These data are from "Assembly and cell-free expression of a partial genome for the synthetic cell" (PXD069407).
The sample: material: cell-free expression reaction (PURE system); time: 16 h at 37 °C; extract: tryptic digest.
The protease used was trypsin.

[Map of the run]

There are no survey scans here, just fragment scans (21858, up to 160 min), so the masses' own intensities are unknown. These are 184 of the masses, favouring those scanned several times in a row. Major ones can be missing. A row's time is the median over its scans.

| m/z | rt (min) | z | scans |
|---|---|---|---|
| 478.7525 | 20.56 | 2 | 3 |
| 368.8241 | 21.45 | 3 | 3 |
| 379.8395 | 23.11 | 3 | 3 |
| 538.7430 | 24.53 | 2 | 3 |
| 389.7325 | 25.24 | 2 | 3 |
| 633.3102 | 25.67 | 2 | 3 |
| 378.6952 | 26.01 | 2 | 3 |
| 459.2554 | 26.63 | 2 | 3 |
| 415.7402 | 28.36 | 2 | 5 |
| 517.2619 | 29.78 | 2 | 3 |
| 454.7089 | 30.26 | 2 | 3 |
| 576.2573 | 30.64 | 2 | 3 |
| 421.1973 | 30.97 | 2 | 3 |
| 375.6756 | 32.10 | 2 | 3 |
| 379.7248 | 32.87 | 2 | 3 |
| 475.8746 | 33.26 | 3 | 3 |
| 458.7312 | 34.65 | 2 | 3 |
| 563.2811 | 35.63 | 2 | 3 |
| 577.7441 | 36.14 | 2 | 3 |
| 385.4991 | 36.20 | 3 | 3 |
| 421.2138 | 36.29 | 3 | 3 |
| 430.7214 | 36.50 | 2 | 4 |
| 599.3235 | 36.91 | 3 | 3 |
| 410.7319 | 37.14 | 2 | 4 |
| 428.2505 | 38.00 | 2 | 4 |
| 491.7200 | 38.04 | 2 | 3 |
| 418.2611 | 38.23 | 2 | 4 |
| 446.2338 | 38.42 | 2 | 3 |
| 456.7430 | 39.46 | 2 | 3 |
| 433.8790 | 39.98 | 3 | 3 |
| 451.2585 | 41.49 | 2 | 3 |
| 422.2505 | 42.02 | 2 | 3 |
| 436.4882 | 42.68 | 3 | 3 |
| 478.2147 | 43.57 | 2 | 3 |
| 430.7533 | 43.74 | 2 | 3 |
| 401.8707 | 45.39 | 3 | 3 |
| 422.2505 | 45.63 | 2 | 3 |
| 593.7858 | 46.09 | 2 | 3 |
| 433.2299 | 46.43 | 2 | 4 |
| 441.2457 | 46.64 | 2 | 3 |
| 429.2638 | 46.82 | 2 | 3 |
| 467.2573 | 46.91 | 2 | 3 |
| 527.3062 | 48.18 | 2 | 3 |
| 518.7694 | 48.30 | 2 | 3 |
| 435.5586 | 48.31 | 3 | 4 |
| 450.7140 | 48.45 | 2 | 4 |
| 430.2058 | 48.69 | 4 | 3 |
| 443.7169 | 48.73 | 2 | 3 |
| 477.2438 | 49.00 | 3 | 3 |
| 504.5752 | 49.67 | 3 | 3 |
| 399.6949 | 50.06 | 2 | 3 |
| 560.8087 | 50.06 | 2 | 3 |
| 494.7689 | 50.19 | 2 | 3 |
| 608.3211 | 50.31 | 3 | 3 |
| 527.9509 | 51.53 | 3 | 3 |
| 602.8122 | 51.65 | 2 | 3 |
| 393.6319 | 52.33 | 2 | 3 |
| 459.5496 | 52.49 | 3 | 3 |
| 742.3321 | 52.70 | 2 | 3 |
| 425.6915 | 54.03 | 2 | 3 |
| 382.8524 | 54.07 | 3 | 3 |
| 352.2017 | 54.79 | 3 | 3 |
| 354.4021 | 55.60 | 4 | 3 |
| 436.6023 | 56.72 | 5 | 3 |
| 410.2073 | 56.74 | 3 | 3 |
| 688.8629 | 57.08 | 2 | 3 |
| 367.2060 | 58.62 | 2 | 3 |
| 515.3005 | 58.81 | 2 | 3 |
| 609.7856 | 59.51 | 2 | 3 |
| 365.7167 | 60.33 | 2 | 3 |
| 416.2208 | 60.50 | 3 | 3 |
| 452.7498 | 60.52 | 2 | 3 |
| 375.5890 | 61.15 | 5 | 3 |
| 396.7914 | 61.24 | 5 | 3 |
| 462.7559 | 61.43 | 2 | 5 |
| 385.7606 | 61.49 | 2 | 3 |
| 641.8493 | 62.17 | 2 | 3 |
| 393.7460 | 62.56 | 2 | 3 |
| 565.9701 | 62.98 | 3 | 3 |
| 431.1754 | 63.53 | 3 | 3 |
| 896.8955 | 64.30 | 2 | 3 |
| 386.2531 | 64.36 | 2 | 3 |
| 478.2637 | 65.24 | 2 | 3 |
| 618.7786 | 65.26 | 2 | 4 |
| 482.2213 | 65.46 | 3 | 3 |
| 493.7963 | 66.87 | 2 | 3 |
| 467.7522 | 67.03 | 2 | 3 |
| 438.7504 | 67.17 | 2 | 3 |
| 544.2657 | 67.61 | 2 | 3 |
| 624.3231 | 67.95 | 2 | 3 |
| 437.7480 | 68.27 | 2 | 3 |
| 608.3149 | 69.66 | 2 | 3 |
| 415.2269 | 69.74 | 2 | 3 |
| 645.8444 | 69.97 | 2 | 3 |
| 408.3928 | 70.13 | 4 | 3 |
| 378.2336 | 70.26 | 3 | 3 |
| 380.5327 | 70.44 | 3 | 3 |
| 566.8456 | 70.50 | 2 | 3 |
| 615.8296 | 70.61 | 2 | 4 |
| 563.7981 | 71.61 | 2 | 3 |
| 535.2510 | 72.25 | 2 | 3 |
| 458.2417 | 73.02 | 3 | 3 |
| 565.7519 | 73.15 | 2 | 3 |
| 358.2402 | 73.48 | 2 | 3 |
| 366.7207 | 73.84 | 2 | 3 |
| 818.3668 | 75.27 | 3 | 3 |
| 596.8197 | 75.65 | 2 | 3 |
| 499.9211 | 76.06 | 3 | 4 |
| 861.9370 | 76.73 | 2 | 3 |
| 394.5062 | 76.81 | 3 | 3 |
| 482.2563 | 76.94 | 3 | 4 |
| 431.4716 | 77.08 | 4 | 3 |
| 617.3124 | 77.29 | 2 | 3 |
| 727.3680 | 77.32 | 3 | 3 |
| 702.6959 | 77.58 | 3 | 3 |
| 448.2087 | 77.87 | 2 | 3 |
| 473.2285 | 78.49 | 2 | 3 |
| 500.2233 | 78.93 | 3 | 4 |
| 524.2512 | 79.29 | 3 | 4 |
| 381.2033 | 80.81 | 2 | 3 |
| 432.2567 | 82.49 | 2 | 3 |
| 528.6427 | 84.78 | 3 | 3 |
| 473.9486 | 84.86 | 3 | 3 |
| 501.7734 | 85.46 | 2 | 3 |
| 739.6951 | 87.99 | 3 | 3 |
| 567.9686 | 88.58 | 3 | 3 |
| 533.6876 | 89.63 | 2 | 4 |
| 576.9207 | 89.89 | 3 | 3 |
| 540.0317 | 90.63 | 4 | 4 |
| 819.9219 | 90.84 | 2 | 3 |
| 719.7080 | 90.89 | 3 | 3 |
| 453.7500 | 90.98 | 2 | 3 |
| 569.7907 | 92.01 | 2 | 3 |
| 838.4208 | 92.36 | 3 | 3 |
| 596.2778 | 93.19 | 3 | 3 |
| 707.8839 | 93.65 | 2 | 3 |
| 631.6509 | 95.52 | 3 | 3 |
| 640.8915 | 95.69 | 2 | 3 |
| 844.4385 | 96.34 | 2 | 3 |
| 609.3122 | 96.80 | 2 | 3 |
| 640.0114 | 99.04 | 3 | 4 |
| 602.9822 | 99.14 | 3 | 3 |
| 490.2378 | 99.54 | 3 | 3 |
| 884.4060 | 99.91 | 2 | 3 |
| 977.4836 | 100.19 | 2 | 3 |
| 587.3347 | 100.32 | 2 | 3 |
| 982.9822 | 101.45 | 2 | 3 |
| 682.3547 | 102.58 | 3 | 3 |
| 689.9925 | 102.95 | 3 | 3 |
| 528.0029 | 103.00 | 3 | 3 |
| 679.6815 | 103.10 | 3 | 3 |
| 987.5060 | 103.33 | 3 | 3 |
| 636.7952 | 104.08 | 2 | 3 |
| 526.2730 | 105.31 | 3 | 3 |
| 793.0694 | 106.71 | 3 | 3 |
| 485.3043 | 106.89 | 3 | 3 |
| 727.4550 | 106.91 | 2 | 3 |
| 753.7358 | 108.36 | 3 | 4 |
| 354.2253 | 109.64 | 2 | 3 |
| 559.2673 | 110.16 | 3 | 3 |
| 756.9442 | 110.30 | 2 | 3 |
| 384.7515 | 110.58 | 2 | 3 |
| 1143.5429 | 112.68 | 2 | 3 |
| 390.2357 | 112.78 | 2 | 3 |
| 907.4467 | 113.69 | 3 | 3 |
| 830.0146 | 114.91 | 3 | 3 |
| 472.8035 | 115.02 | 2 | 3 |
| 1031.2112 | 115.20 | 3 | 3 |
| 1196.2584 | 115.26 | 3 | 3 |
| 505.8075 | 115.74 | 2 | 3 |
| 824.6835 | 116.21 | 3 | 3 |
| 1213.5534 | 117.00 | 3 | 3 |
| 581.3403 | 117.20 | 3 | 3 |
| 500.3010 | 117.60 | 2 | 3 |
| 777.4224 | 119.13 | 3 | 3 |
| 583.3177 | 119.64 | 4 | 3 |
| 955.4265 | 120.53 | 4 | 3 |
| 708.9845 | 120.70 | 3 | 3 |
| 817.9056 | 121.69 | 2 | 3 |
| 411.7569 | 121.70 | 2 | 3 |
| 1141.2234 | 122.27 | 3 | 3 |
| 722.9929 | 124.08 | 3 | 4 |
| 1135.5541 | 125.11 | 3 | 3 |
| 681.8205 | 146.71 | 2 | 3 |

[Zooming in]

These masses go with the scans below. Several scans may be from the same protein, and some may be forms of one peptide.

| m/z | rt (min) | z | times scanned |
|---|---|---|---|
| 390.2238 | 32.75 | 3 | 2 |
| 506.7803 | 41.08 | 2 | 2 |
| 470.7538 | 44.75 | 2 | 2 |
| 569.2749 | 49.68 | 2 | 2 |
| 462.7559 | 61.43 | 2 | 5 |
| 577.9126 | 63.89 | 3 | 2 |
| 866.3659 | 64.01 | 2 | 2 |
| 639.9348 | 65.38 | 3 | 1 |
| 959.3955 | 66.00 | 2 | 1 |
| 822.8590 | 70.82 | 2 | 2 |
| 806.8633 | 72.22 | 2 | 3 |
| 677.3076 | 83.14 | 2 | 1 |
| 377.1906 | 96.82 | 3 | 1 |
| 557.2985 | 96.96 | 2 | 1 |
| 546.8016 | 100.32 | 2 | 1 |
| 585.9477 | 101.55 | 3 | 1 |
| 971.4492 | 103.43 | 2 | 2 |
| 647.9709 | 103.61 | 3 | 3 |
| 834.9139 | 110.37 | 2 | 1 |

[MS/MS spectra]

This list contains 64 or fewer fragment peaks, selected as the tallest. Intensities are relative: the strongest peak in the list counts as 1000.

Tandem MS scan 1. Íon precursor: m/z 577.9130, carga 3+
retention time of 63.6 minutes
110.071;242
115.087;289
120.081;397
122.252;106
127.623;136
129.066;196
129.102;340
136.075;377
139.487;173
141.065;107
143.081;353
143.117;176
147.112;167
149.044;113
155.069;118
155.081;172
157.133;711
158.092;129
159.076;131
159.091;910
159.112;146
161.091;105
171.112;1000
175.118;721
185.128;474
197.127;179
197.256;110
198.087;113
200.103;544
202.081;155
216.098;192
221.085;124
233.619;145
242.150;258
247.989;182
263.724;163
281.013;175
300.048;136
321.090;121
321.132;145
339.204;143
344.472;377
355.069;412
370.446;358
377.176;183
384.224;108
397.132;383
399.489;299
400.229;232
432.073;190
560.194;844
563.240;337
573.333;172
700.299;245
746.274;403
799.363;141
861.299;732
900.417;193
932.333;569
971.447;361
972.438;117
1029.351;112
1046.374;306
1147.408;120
Assignments: 175.118: y1 +R | 397.132: y2 +C(cys) | 560.194: y3 +Y | 746.274: y4 +W | 861.299: y5 +D | 932.333: y6 +A | 1046.374: y7 +N | 1147.408: y8 +T | 171.112: b2 +IG | 242.150: b3 +A | 384.224: b5 +AA | 158.092: y1-NH3 | 1029.351: y7-NH3 | 143.117: a2 | 115.087: AA-CO internal | 129.066: GA internal | 141.065: AS-H2O internal | 143.081: AA internal | 159.076: AS internal | 198.087: NT-H2O internal | 200.103: GAA internal | 202.081: SN internal | 216.098: NT internal | 136.075: Y immonium | 159.091: W immonium
Candidate: IGAAASNTNADWYC(cys)R, highly likely, 90%

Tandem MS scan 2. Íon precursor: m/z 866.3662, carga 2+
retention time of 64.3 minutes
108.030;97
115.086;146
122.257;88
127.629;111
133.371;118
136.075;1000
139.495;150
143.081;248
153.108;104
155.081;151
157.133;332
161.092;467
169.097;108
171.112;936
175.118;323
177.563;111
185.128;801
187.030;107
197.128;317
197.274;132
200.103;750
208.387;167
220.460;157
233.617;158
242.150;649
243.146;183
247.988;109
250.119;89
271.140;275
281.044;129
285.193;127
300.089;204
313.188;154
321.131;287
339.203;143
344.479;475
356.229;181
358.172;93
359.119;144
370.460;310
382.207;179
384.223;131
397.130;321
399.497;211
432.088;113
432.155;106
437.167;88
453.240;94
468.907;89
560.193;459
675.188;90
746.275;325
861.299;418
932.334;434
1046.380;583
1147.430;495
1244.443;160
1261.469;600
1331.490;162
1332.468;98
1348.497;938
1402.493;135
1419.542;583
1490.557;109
Same neutral mass as scan 1, in a different charge state. Shared peaks include scan 1's y1, y2, y3, y4, y5, y6, y7 and y8.
Assignments: 175.118: y1 +R | 397.130: y2 +C(cys) | 560.193: y3 +Y | 746.275: y4 +W | 861.299: y5 +D | 932.334: y6 +A | 1046.380: y7 +N | 1147.430: y8 +T | 1261.469: y9 +N | 1348.497: y10 +S | 1419.542: y11 +A | 1490.557: y12 +A | 171.112: b2 +IG | 242.150: b3 +A | 313.188: b4 +A | 384.223: b5 +A | 1244.443: y9-NH3 | 1331.490: y10-NH3 | 1402.493: y11-NH3 | 453.240: b6-H2O | 285.193: a4 | 356.229: a5 | 115.086: AA-CO internal | 143.081: AA internal | 200.103: GAA internal | 271.140: GAAA internal | 136.075: Y immonium
Candidate: IGAAASNTNADWYC(cys)R, highly likely, 90%

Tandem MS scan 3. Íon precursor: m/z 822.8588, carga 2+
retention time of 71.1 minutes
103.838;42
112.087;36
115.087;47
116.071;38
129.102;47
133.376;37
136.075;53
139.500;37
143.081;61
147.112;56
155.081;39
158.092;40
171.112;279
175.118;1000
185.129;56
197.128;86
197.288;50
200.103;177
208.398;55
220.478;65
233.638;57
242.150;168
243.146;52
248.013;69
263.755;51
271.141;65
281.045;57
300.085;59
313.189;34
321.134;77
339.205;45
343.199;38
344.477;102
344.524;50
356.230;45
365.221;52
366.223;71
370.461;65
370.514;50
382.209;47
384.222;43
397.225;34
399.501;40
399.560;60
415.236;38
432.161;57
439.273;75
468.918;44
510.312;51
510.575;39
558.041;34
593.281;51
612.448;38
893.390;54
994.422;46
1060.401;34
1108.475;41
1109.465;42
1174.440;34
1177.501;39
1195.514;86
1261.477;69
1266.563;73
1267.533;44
Assignments: 175.118: y1 +R | 1060.401: y8 | 1174.440: y9 +N | 1261.477: y10 +S | 171.112: b2 +IG | 242.150: b3 +A | 313.189: b4 +A | 384.222: b5 +A | 158.092: y1-NH3 | 356.230: a5 | 200.103: GAA internal | 271.141: GAAA internal | 112.087: R-NH3 immonium | 136.075: Y immonium
Candidate: IGAAASNTNADW(diox)YCR, about even, 45%; alternatively IGAAASNTNADWYC(diox)R, less likely, 35%
Too few site-determining ions to place the modification firmly.

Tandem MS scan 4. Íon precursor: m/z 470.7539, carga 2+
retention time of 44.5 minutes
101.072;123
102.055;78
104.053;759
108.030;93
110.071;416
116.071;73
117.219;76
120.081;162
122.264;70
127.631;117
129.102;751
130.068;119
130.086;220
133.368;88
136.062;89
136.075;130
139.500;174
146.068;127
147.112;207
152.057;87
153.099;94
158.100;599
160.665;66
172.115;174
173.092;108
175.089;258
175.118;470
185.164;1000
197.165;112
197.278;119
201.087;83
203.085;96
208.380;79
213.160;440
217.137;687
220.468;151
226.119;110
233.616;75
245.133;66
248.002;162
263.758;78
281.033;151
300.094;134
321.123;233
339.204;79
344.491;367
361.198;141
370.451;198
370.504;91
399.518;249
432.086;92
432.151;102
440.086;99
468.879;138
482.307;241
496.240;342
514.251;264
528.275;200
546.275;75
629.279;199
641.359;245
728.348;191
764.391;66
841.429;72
Assignments: 175.118: y1 +R | 514.251: y3 +W(ox)H | 629.279: y4 +D | 728.348: y5 +V | 841.429: y6 +L | 213.160: b2 +VL | 496.240: y3-H2O | 185.164: a2 | 110.071: H immonium
Candidate: VLVDW(ox)HR, more likely than not, 65%; alternatively VLVDWH(ox)R, less likely, 10%
Too few site-determining ions to place the modification firmly.

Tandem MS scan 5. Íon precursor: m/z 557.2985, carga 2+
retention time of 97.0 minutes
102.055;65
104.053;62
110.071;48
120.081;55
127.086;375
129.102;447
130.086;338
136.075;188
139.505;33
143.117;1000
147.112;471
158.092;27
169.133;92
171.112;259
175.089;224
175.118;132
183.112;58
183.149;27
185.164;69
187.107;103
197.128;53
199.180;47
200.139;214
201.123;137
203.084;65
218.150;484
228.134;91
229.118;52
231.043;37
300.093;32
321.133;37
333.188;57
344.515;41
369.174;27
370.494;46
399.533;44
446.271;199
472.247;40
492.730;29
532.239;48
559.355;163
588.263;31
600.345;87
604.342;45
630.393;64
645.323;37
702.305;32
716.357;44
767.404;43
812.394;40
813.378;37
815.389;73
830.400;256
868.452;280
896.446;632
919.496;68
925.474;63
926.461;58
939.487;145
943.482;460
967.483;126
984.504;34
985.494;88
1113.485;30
Assignments: 147.112: y1 +K | 218.150: y2 +A | 369.174: y3 +E(na) | 532.239: y4 +Y | 645.323: y5 +L | 716.357: y6 +A | 830.400: y7 +N | 943.482: y8 +L | 472.247: y8^2 | 171.112: b2 +GI | 896.446: b8 | 967.483: b9 +A | 129.102: y1-H2O | 130.086: y1-NH3 | 200.139: y2-H2O | 201.123: y2-NH3 | 812.394: y7-H2O | 813.378: y7-NH3 | 925.474: y8-H2O | 926.461: y8-NH3 | 143.117: a2 | 868.452: a8 | 939.487: a9 | 228.134: LN internal | 136.075: Y immonium
Candidate: GILNALYEAK with a sodium ion in place of a proton (+21.982 Da); the site is not settled, highly likely, 90%

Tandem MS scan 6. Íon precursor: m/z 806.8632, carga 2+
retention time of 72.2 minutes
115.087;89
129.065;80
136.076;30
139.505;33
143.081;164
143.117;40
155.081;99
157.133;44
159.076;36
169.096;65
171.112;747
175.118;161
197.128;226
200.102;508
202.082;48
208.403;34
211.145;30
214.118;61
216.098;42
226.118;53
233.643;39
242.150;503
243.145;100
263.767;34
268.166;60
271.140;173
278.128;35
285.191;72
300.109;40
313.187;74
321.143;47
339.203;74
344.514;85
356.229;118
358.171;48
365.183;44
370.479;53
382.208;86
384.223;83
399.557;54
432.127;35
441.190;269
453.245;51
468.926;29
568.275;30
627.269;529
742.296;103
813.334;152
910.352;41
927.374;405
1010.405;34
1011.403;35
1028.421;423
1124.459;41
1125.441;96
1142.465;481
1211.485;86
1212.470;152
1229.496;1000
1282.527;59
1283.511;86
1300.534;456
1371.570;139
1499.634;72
Compared with scan 1, the neutral mass is about 119.01 Da lighter. The peaks in common include scan 1's b2, b3, b5 and y1. Shifted by that mass: that scan's y2 to 278.128, y3 to 441.190, y4 to 627.269, y5 to 742.296, y6 to 813.334.
Assignments: 175.118: y1 +R | 278.128: y2 +C | 441.190: y3 +Y | 627.269: y4 +W | 742.296: y5 +D | 813.334: y6 +A | 927.374: y7 +N | 1028.421: y8 +T | 1142.465: y9 +N | 1229.496: y10 +S | 1300.534: y11 +A | 1371.570: y12 +A | 1499.634: y14 +GA | 171.112: b2 +IG | 242.150: b3 +A | 313.187: b4 +A | 384.223: b5 +A | 910.352: y7-NH3 | 1010.405: y8-H2O | 1011.403: y8-NH3 | 1124.459: y9-H2O | 1125.441: y9-NH3 | 1211.485: y10-H2O | 1212.470: y10-NH3 | 1282.527: y11-H2O | 1283.511: y11-NH3 | 453.245: b6-H2O | 568.275: b7-NH3 | 143.117: a2 | 285.191: a4 | 356.229: a5 | 115.087: AA-CO internal | 129.065: GA internal | 143.081: AA internal | 159.076: AS internal | 200.102: GAA internal | 202.082: SN internal | 214.118: AAA internal | 216.098: NT internal | 271.140: GAAA internal | 136.076: Y immonium
Candidate: IGAAASNTNADWYCR, almost certain, 99%

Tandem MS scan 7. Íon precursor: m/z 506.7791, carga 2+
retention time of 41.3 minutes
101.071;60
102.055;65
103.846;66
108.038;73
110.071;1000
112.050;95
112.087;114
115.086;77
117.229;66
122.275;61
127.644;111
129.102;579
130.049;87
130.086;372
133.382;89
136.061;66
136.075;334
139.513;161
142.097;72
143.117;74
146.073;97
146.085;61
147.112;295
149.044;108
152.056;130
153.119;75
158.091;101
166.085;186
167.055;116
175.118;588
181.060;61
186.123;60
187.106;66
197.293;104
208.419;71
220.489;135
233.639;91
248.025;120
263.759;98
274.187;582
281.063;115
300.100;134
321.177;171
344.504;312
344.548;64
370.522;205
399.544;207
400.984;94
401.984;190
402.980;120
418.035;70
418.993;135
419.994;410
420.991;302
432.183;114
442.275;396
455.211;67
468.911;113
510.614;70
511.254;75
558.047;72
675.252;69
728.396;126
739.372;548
Assignments: 175.118: y1 +R | 274.187: y2 +V | 728.396: y6 | 511.254: b4 | 739.372: b6 +LD | 158.091: y1-NH3 | 101.071: a1 | 102.055: E immonium | 112.087: R-NH3 immonium
Candidate: QRPELDVR, almost certain, 98%

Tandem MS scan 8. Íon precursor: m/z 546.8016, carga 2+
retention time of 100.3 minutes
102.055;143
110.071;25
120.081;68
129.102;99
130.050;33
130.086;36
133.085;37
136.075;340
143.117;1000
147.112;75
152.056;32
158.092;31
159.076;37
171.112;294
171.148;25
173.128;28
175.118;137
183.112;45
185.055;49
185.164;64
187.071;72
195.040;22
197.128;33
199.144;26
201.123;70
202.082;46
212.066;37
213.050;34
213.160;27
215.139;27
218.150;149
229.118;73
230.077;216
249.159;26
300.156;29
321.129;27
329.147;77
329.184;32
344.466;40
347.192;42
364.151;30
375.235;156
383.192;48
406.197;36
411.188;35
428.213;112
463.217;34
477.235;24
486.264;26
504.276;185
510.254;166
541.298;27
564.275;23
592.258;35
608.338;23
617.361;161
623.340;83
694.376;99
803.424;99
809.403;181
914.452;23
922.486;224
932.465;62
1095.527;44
Relative to scan 5, the neutral mass is about 20.99 Da lighter. The peaks in common include scan 5's b2, y1 and y2. Shifted by that mass: that scan's y7 to 809.403, y8 to 922.486.
Assignments: 147.112: y1 +K | 218.150: y2 +A | 347.192: y3 +E | 510.254: y4 +Y | 623.340: y5 +L | 694.376: y6 +A | 809.403: y7 +N(deam) | 922.486: y8 +L | 171.112: b2 +GI | 129.102: y1-H2O | 130.086: y1-NH3 | 201.123: y2-NH3 | 329.184: y3-H2O | 143.117: a2 | 159.076: N(deam)A-CO internal | 187.071: N(deam)A internal | 229.118: LN(deam) internal | 300.156: LN(deam)A internal | 364.151: YEA internal | 406.197: LYE internal | 463.217: N(deam)ALY internal | 477.235: ALYE internal | 102.055: E immonium | 136.075: Y immonium
Candidate: GILN(deam)ALYEAK, almost certain, 99%

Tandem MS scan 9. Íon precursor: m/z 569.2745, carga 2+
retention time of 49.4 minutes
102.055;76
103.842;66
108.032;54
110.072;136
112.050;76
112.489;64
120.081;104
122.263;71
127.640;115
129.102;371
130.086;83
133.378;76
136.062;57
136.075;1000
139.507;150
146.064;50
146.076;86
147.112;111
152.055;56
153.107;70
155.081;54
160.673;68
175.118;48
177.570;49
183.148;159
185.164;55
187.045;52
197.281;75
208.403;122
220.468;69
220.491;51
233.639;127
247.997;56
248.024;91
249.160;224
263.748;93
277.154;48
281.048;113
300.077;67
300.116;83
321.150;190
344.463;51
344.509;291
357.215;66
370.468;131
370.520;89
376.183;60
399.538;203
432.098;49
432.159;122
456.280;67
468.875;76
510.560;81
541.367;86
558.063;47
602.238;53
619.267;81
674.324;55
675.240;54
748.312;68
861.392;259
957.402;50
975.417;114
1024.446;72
Assignments: 147.112: y1 +K | 376.183: y4 +DGG | 619.267: y6 +QD | 748.312: y7 +E | 861.392: y8 +L | 1024.446: y9 +Y | 277.154: b2 +LY | 129.102: y1-H2O | 130.086: y1-NH3 | 602.238: y6-NH3 | 249.160: a2 | 102.055: E immonium | 136.075: Y immonium
Candidate: LYLEQDDGGK, highly likely, 95%

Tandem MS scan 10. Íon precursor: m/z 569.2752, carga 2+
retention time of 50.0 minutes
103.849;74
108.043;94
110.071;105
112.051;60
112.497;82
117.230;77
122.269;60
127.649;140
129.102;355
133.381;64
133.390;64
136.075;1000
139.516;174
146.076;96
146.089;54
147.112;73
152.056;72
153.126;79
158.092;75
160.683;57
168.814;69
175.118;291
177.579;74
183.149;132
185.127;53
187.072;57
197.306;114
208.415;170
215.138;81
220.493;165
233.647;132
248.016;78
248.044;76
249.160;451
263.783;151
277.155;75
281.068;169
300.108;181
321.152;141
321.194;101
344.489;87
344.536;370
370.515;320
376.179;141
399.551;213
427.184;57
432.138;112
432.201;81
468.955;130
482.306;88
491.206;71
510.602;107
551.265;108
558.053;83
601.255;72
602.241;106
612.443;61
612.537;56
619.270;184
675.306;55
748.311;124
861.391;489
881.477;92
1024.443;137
Same precursor as scan 9. The peaks in common include that scan's b2, y1, y4, y6, y7, y8 and y9.
Assignments: 147.112: y1 +K | 376.179: y4 +DGG | 491.206: y5 +D | 619.270: y6 +Q | 748.311: y7 +E | 861.391: y8 +L | 1024.443: y9 +Y | 277.155: b2 +LY | 129.102: y1-H2O | 601.255: y6-H2O | 602.241: y6-NH3 | 249.160: a2 | 136.075: Y immonium
Candidate: LYLEQDDGGK, almost certain, 99%

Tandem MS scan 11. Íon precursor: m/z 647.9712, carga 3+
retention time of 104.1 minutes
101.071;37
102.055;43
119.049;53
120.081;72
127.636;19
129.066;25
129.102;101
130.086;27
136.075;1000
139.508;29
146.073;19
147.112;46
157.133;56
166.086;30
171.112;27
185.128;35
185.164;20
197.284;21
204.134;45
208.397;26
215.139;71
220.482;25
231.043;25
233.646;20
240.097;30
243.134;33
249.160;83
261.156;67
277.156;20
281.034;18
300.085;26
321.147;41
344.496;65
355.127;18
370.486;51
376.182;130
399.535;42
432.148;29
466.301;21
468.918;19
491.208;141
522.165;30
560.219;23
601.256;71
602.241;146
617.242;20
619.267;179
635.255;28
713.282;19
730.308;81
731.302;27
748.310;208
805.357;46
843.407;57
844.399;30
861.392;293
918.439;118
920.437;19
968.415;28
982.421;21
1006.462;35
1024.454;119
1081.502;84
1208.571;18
Compared with scan 10, the neutral mass is about 804.36 Da heavier. Shared peaks include scan 10's y1, y4, y5, y6, y7, y8 and y9. Moved by the same mass: scan 10's b2 to 1081.502 (b7 here).
Assignments: 147.112: y1 +K | 204.134: y2 +G | 261.156: y3 +G | 376.182: y4 +D | 491.208: y5 +D | 619.267: y6 +Q | 748.310: y7 +E | 861.392: y8 +L | 1024.454: y9 +Y | 1208.571: y11 +AL | 522.165: b2 +IC(gsh) | 635.255: b3 +I | 805.357: b5 +VA | 918.439: b6 +L | 1081.502: b7 +Y | 129.102: y1-H2O | 130.086: y1-NH3 | 601.256: y6-H2O | 602.241: y6-NH3 | 617.242: b3-H2O | 157.133: AL-CO internal | 171.112: VA internal | 185.128: AL internal | 215.139: LE-CO internal | 243.134: LE internal | 249.160: LY-CO internal | 277.156: LY internal | 101.071: Q immonium | 102.055: E immonium | 136.075: Y immonium
Candidate: IC(gsh)IVALYLEQDDGGK, highly likely, 90%

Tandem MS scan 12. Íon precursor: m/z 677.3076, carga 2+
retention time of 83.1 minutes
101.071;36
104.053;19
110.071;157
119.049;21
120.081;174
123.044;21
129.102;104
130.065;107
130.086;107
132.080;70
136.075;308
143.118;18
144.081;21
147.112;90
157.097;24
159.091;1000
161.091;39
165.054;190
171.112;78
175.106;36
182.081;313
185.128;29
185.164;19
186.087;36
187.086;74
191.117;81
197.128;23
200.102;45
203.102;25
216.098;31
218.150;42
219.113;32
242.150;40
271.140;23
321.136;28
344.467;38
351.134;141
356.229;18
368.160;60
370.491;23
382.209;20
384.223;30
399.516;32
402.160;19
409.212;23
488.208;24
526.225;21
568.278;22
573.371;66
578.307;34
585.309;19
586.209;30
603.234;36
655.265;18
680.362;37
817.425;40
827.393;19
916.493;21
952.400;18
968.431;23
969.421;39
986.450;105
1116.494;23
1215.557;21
Against scan 6, this peptide measures about 259.11 Da lighter. Recurring here: scan 6's b2, b3 and b5. Shifted by that mass: scan 6's y3 to 182.081 (y1 here), y4 to 368.160 (y2 here).
Assignments: 182.081: y1 +Y | 368.160: y2 +W | 171.112: b2 +IG | 242.150: b3 +A | 384.223: b5 +AA | 986.450: b11 | 568.278: b7-NH3 | 968.431: b11-H2O | 969.421: b11-NH3 | 143.118: a2 | 356.229: a5 | 186.087: NA internal | 200.102: GAA internal | 216.098: NT internal | 271.140: GAAA internal | 402.160: TNAD internal | 136.075: Y immonium | 159.091: W immonium
Candidate: IGAAASNTNADWY, almost certain, 99%

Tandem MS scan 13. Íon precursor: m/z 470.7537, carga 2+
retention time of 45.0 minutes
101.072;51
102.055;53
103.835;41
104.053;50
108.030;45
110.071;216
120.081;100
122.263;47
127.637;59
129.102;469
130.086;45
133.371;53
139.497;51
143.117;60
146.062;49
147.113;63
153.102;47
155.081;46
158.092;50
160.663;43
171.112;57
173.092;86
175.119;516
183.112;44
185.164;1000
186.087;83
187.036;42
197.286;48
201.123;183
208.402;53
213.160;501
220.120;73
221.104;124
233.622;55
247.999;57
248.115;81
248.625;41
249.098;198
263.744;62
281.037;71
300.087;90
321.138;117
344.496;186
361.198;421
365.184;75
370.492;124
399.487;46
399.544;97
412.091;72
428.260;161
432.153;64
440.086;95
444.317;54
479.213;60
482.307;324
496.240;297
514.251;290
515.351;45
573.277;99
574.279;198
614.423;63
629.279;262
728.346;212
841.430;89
Assignments: 175.119: y1 +R | 514.251: y3 +W(ox)H | 629.279: y4 +D | 728.346: y5 +V | 841.430: y6 +L | 213.160: b2 +VL | 158.092: y1-NH3 | 496.240: y3-H2O | 185.164: a2 | 110.071: H immonium
Candidate: VLVDW(ox)HR, more likely than not, 65%; alternatively VLVDWH(ox)R, less likely, 10%
Too few site-determining ions to place the modification firmly.

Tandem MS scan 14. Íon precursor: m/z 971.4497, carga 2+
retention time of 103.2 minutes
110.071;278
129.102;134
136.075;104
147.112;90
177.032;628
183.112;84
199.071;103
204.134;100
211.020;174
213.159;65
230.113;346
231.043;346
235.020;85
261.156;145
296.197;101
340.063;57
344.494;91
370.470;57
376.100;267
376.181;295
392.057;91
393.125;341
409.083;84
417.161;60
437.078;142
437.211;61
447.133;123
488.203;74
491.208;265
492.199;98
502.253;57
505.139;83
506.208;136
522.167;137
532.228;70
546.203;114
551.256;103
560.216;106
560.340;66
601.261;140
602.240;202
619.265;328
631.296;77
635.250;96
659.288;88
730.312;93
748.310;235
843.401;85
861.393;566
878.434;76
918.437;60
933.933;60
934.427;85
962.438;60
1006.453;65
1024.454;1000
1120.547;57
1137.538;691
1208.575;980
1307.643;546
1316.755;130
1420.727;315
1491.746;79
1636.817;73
Same neutral mass as scan 11, at another charge. Recurring here: scan 11's y3, y4, y5, y6, y7, y8, y9 and y11.
Assignments: 147.112: y1 +K | 204.134: y2 +G | 261.156: y3 +G | 376.181: y4 +D | 491.208: y5 +D | 619.265: y6 +Q | 748.310: y7 +E | 861.393: y8 +L | 1024.454: y9 +Y | 1137.538: y10 +L | 1208.575: y11 +A | 1307.643: y12 +V | 1420.727: y13 +I | 522.167: b2 +IC(gsh) | 635.250: b3 +I | 918.437: b6 +VAL | 129.102: y1-H2O | 601.261: y6-H2O | 602.240: y6-NH3 | 1006.453: y9-H2O | 962.438: precursor-H2O^2 | 213.159: IV internal | 136.075: Y immonium
Candidate: IC(gsh)IVALYLEQDDGGK, highly likely, 90%

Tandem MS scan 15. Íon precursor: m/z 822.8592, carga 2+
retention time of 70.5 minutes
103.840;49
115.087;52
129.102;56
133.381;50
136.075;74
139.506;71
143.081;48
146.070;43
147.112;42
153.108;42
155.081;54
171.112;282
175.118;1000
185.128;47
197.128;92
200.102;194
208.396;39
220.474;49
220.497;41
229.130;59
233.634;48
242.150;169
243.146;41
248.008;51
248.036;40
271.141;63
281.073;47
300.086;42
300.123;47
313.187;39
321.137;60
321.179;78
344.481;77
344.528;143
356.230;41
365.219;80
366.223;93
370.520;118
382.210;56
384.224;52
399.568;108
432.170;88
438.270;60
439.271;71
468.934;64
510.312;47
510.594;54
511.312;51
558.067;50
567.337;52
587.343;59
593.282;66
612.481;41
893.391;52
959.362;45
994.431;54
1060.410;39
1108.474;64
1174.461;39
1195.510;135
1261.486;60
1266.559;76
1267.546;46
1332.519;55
Assignments: 175.118: y1 +R | 959.362: y7 | 1060.410: y8 +T | 1174.461: y9 +N | 1261.486: y10 +S | 1332.519: y11 +A | 171.112: b2 +IG | 242.150: b3 +A | 313.187: b4 +A | 384.224: b5 +A | 356.230: a5 | 200.102: GAA internal | 271.141: GAAA internal | 136.075: Y immonium
Candidate: IGAAASNTNADW(diox)YCR, about even, 50%; alternatively IGAAASNTNADWYC(diox)R, about even, 40%
Too few site-determining ions to place the modification firmly.

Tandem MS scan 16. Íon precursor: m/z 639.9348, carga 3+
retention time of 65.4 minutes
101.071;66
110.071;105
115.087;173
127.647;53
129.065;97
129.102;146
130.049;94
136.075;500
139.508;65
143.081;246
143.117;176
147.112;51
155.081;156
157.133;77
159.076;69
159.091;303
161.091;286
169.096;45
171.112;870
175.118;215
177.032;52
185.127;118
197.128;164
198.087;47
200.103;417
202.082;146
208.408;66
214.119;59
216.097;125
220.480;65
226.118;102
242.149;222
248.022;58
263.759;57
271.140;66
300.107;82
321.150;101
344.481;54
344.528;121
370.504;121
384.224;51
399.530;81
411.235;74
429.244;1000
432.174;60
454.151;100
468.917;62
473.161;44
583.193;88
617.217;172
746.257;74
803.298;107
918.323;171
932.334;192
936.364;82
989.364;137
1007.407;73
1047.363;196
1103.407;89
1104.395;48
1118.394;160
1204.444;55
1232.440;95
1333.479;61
Relative to scan 6, the neutral mass is about 305.07 Da heavier. Recurring here: that scan's b2, b3, b5 and y1. Moved by the same mass: that scan's y2 to 583.193, y3 to 746.257, y4 to 932.334, y5 to 1047.363, y6 to 1118.394.
Assignments: 175.118: y1 +R | 583.193: y2 +C(gsh) | 746.257: y3 +Y | 932.334: y4 +W | 1047.363: y5 +D | 1118.394: y6 +A | 1232.440: y7 +N | 1333.479: y8 +T | 803.298: y11^2 +ASN | 171.112: b2 +IG | 242.149: b3 +A | 384.224: b5 +AA | 143.117: a2 | 200.103: GAA internal | 214.119: AAA internal | 271.140: GAAA internal | 136.075: Y immonium | 159.091: W immonium
Candidate: IGAAASNTNADWYC(gsh)R, highly likely, 90%

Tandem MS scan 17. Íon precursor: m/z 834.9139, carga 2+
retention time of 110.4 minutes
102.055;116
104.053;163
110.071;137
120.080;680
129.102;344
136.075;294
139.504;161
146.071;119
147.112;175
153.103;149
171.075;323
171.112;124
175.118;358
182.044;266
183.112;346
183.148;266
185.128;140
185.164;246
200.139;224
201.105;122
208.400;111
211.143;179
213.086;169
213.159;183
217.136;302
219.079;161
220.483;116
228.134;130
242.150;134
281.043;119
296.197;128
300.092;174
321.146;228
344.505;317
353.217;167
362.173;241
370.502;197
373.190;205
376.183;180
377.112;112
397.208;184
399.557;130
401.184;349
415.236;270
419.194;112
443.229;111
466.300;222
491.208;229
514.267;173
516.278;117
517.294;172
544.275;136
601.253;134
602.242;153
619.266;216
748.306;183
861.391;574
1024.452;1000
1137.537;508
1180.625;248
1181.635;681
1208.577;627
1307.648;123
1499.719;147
Compared with scan 14, this peptide measures about 273.07 Da lighter. Shared peaks include that scan's y5, y6, y7, y8, y9, y10, y11 and y12. Shifted by that mass: scan 14's b3 to 362.173.
Assignments: 147.112: y1 +K | 376.183: y4 +DGG | 491.208: y5 +D | 619.266: y6 +Q | 748.306: y7 +E | 861.391: y8 +L | 1024.452: y9 +Y | 1137.537: y10 +L | 1208.577: y11 +A | 1307.648: y12 +V | 362.173: b3 +IC(diox)I | 129.102: y1-H2O | 601.253: y6-H2O | 602.242: y6-NH3 | 443.229: b4-H2O | 514.267: b5-H2O | 419.194: C(diox)IVA internal | 102.055: E immonium | 136.075: Y immonium
Candidate: IC(diox)IVALYLEQDDGGK, highly likely, 85%

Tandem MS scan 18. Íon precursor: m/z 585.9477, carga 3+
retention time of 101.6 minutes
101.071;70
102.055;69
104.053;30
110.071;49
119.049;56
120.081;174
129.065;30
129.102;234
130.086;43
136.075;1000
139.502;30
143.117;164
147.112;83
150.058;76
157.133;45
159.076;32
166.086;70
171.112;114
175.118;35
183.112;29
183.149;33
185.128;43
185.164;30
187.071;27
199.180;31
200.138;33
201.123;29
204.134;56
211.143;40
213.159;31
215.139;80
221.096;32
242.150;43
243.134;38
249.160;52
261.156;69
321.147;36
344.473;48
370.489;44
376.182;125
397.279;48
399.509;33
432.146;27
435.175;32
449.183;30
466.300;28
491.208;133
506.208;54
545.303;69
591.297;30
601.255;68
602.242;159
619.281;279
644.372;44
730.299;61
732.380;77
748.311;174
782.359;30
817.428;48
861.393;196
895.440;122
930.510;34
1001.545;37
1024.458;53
Relative to scan 17, the neutral mass is about 87.01 Da heavier. Recurring here: that scan's y1, y4, y5, y7, y8 and y9. Moved by the same mass: that scan's b3 to 449.183.
Assignments: 147.112: y1 +K | 204.134: y2 +G | 261.156: y3 +G | 376.182: y4 +D | 491.208: y5 +D | 748.311: y7 +EQ | 861.393: y8 +L | 1024.458: y9 +Y | 449.183: b3 +IC(cys)I | 732.380: b6 +VAL | 895.440: b7 +Y | 129.102: y1-H2O | 130.086: y1-NH3 | 601.255: y6-H2O | 602.242: y6-NH3 | 730.299: y7-H2O | 143.117: VA-CO internal | 157.133: AL-CO internal | 171.112: VA internal | 185.128: AL internal | 185.164: IV-CO internal | 213.159: IV internal | 215.139: LE-CO internal | 243.134: LE internal | 397.279: IVAL internal | 435.175: C(cys)IV internal | 506.208: C(cys)IVA internal | 101.071: Q immonium | 102.055: E immonium | 136.075: Y immonium
Candidate: IC(cys)IVALYLEQDDGGK, highly likely, 85%

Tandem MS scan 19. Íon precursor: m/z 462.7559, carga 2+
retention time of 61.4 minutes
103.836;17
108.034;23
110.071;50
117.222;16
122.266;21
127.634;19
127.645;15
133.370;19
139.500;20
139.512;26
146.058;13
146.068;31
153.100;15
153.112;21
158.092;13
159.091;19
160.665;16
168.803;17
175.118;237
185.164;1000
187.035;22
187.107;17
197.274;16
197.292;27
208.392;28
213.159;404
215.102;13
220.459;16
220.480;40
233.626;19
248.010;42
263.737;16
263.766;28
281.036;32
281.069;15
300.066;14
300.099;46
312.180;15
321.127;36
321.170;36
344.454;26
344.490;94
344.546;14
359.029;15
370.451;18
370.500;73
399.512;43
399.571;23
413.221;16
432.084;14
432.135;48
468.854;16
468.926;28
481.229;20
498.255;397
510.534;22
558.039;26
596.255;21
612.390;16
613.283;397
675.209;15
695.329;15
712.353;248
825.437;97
Assignments: 175.118: y1 +R | 312.180: y2 +H | 498.255: y3 +W | 613.283: y4 +D | 712.353: y5 +V | 825.437: y6 +L | 413.221: y6^2 | 213.159: b2 +VL | 158.092: y1-NH3 | 481.229: y3-NH3 | 596.255: y4-NH3 | 695.329: y5-NH3 | 185.164: a2 | 187.107: VD-CO internal | 215.102: VD internal | 110.071: H immonium | 159.091: W immonium
Candidate: VLVDWHR, almost certain, 99%

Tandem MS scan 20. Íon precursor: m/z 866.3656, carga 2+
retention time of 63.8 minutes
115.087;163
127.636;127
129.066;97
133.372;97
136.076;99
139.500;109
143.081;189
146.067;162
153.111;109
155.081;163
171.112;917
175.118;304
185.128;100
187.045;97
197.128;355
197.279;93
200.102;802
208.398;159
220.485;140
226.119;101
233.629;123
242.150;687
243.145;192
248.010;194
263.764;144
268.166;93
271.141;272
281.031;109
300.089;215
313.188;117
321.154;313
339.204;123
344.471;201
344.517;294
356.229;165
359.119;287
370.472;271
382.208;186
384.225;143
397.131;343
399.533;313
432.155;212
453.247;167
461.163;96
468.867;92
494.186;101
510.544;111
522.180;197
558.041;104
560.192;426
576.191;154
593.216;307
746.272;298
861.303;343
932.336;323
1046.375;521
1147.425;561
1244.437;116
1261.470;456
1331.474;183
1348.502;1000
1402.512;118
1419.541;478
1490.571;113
Same neutral mass as scan 1, in a different charge state and at about the same time. The peaks in common include scan 1's y1, y2, y3, y4, y5, y6, y7 and y8.
Assignments: 175.118: y1 +R | 397.131: y2 +C(cys) | 560.192: y3 +Y | 746.272: y4 +W | 861.303: y5 +D | 932.336: y6 +A | 1046.375: y7 +N | 1147.425: y8 +T | 1261.470: y9 +N | 1348.502: y10 +S | 1419.541: y11 +A | 1490.571: y12 +A | 171.112: b2 +IG | 242.150: b3 +A | 313.188: b4 +A | 384.225: b5 +A | 1244.437: y9-NH3 | 1331.474: y10-NH3 | 1402.512: y11-NH3 | 453.247: b6-H2O | 356.229: a5 | 115.087: AA-CO internal | 129.066: GA internal | 143.081: AA internal | 200.102: GAA internal | 271.141: GAAA internal | 136.076: Y immonium
Candidate: IGAAASNTNADWYC(cys)R, highly likely, 90%

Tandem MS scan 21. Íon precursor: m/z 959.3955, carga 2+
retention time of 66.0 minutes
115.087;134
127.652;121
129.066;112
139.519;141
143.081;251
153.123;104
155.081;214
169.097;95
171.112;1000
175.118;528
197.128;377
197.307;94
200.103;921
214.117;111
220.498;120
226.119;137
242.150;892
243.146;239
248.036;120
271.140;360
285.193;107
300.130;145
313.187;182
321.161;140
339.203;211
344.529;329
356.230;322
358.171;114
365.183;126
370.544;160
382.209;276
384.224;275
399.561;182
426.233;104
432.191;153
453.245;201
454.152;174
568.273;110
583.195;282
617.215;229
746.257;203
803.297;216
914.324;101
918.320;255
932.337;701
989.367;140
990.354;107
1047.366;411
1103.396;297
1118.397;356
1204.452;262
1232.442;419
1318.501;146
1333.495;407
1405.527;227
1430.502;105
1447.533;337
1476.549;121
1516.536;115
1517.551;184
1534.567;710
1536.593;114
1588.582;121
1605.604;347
Same neutral mass as scan 16, at another charge. Recurring here: that scan's y2, y3, y4, y5, y6, y7, y8 and y11^2.
Assignments: 175.118: y1 +R | 583.195: y2 +C(gsh) | 746.257: y3 +Y | 932.337: y4 +W | 1047.366: y5 +D | 1118.397: y6 +A | 1232.442: y7 +N | 1333.495: y8 +T | 1447.533: y9 +N | 1534.567: y10 +S | 1605.604: y11 +A | 803.297: y11^2 | 171.112: b2 +IG | 242.150: b3 +A | 313.187: b4 +A | 384.224: b5 +A | 914.324: y4-H2O | 1430.502: y9-NH3 | 1516.536: y10-H2O | 1517.551: y10-NH3 | 1588.582: y11-NH3 | 453.245: b6-H2O | 568.273: b7-NH3 | 285.193: a4 | 356.230: a5 | 115.087: AA-CO internal | 129.066: GA internal | 143.081: AA internal | 200.103: GAA internal | 214.117: AAA internal | 271.140: GAAA internal
Candidate: IGAAASNTNADWYC(gsh)R, highly likely, 90%

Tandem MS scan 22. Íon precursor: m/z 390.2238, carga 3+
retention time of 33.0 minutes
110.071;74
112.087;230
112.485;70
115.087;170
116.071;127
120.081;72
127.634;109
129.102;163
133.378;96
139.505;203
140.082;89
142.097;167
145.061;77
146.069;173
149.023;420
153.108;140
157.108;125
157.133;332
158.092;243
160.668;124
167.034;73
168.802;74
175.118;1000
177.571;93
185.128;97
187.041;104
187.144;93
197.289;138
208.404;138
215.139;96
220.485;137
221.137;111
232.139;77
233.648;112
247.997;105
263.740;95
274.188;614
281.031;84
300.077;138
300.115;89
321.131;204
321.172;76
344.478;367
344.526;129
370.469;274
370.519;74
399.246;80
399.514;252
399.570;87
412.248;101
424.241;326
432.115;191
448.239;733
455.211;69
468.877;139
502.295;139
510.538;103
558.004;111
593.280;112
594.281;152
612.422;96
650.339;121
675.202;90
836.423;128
Assignments: 175.118: y1 +R | 274.188: y2 +V | 502.295: y4 +LD | 221.137: b3^2 +RQR | 448.239: b7^2 | 157.108: y1-H2O | 158.092: y1-NH3 | 424.241: b3-NH3 | 650.339: b5-NH3 | 455.211: PELD internal | 112.087: R-NH3 immonium
Candidate: RQRPELDVR, almost certain, 99%

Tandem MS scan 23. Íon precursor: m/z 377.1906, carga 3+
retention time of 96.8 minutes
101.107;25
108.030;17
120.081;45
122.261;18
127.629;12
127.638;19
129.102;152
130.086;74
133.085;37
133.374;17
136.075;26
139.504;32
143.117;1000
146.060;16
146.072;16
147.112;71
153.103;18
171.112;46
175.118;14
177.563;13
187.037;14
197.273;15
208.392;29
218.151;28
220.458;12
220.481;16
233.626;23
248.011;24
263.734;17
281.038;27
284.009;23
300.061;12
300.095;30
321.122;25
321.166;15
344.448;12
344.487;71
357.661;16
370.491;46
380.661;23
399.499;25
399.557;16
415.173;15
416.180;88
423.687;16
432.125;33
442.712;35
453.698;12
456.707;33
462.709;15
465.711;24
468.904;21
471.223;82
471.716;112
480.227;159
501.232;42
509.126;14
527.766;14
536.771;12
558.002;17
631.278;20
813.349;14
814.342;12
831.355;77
Against scan 5, this peptide measures about 15.97 Da heavier. The peaks in common include scan 5's b2, y1 and y2. Moved by the same mass, divided by the ion's charge: that scan's y8^2 to 480.227.
Assignments: 147.112: y1 +K | 218.151: y2 +A | 423.687: y7^2 | 480.227: y8^2 +L | 536.771: y9^2 +I | 171.112: b2 +GI | 129.102: y1-H2O | 130.086: y1-NH3 | 357.661: y6-H2O^2 | 415.173: y7-NH3^2 | 471.223: y8-H2O^2 | 471.716: y8-NH3^2 | 527.766: y9-H2O^2 | 153.103: b2-H2O | 143.117: a2 | 101.107: K immonium | 136.075: Y immonium
Candidate: GILNALYEAK plus a calcium ion in place of two protons (+37.947 Da), site not determined, highly likely, 90%

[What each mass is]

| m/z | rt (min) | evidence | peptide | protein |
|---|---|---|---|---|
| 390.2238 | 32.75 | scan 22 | RQRPELDVR | pssA |
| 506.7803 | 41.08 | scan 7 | QRPELDVR | pssA |
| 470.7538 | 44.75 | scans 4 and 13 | VLVDW(ox)HR (uncertain) | pssA, if the peptide is right |
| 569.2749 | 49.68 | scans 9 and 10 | LYLEQDDGGK | pssA |
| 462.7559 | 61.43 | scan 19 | VLVDWHR | pssA |
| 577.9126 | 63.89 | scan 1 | IGAAASNTNADWYC(cys)R | pssA |
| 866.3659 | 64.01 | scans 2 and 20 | IGAAASNTNADWYC(cys)R | pssA |
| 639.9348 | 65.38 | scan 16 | IGAAASNTNADWYC(gsh)R | pssA |
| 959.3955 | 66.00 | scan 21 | IGAAASNTNADWYC(gsh)R | pssA |
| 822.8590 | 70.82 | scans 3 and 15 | IGAAASNTNADW(diox)YCR (site uncertain) | pssA |
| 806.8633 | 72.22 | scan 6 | IGAAASNTNADWYCR | pssA |
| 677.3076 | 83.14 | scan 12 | IGAAASNTNADWY | pssA |
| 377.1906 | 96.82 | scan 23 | GILNALYEAK + a calcium ion in place of two protons (+37.947 Da) (site open) | pssA |
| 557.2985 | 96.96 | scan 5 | GILNALYEAK with a sodium ion in place of a proton (+21.982 Da); the site is not settled | pssA |
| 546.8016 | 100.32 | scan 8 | GILN(deam)ALYEAK | pssA |
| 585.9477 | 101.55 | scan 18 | IC(cys)IVALYLEQDDGGK | pssA |
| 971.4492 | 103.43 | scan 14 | IC(gsh)IVALYLEQDDGGK | pssA |
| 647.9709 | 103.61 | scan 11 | IC(gsh)IVALYLEQDDGGK | pssA |
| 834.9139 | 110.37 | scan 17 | IC(diox)IVALYLEQDDGGK | pssA |

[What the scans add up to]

- Scans 1, 2, 3, 5, 6, 7, 8, 9, 10, 11, 12, 14, 15, 16, 17, 18, 19, 20, 21, 22 and 23: 8 peptides of CDP-diacylglycerol--serine O-phosphatidyltransferase PssA (pssA, P23830, Escherichia coli). These scans cover residues 51-91 and 97-111 of its 451 residues. Scans 4 and 13 may belong here too.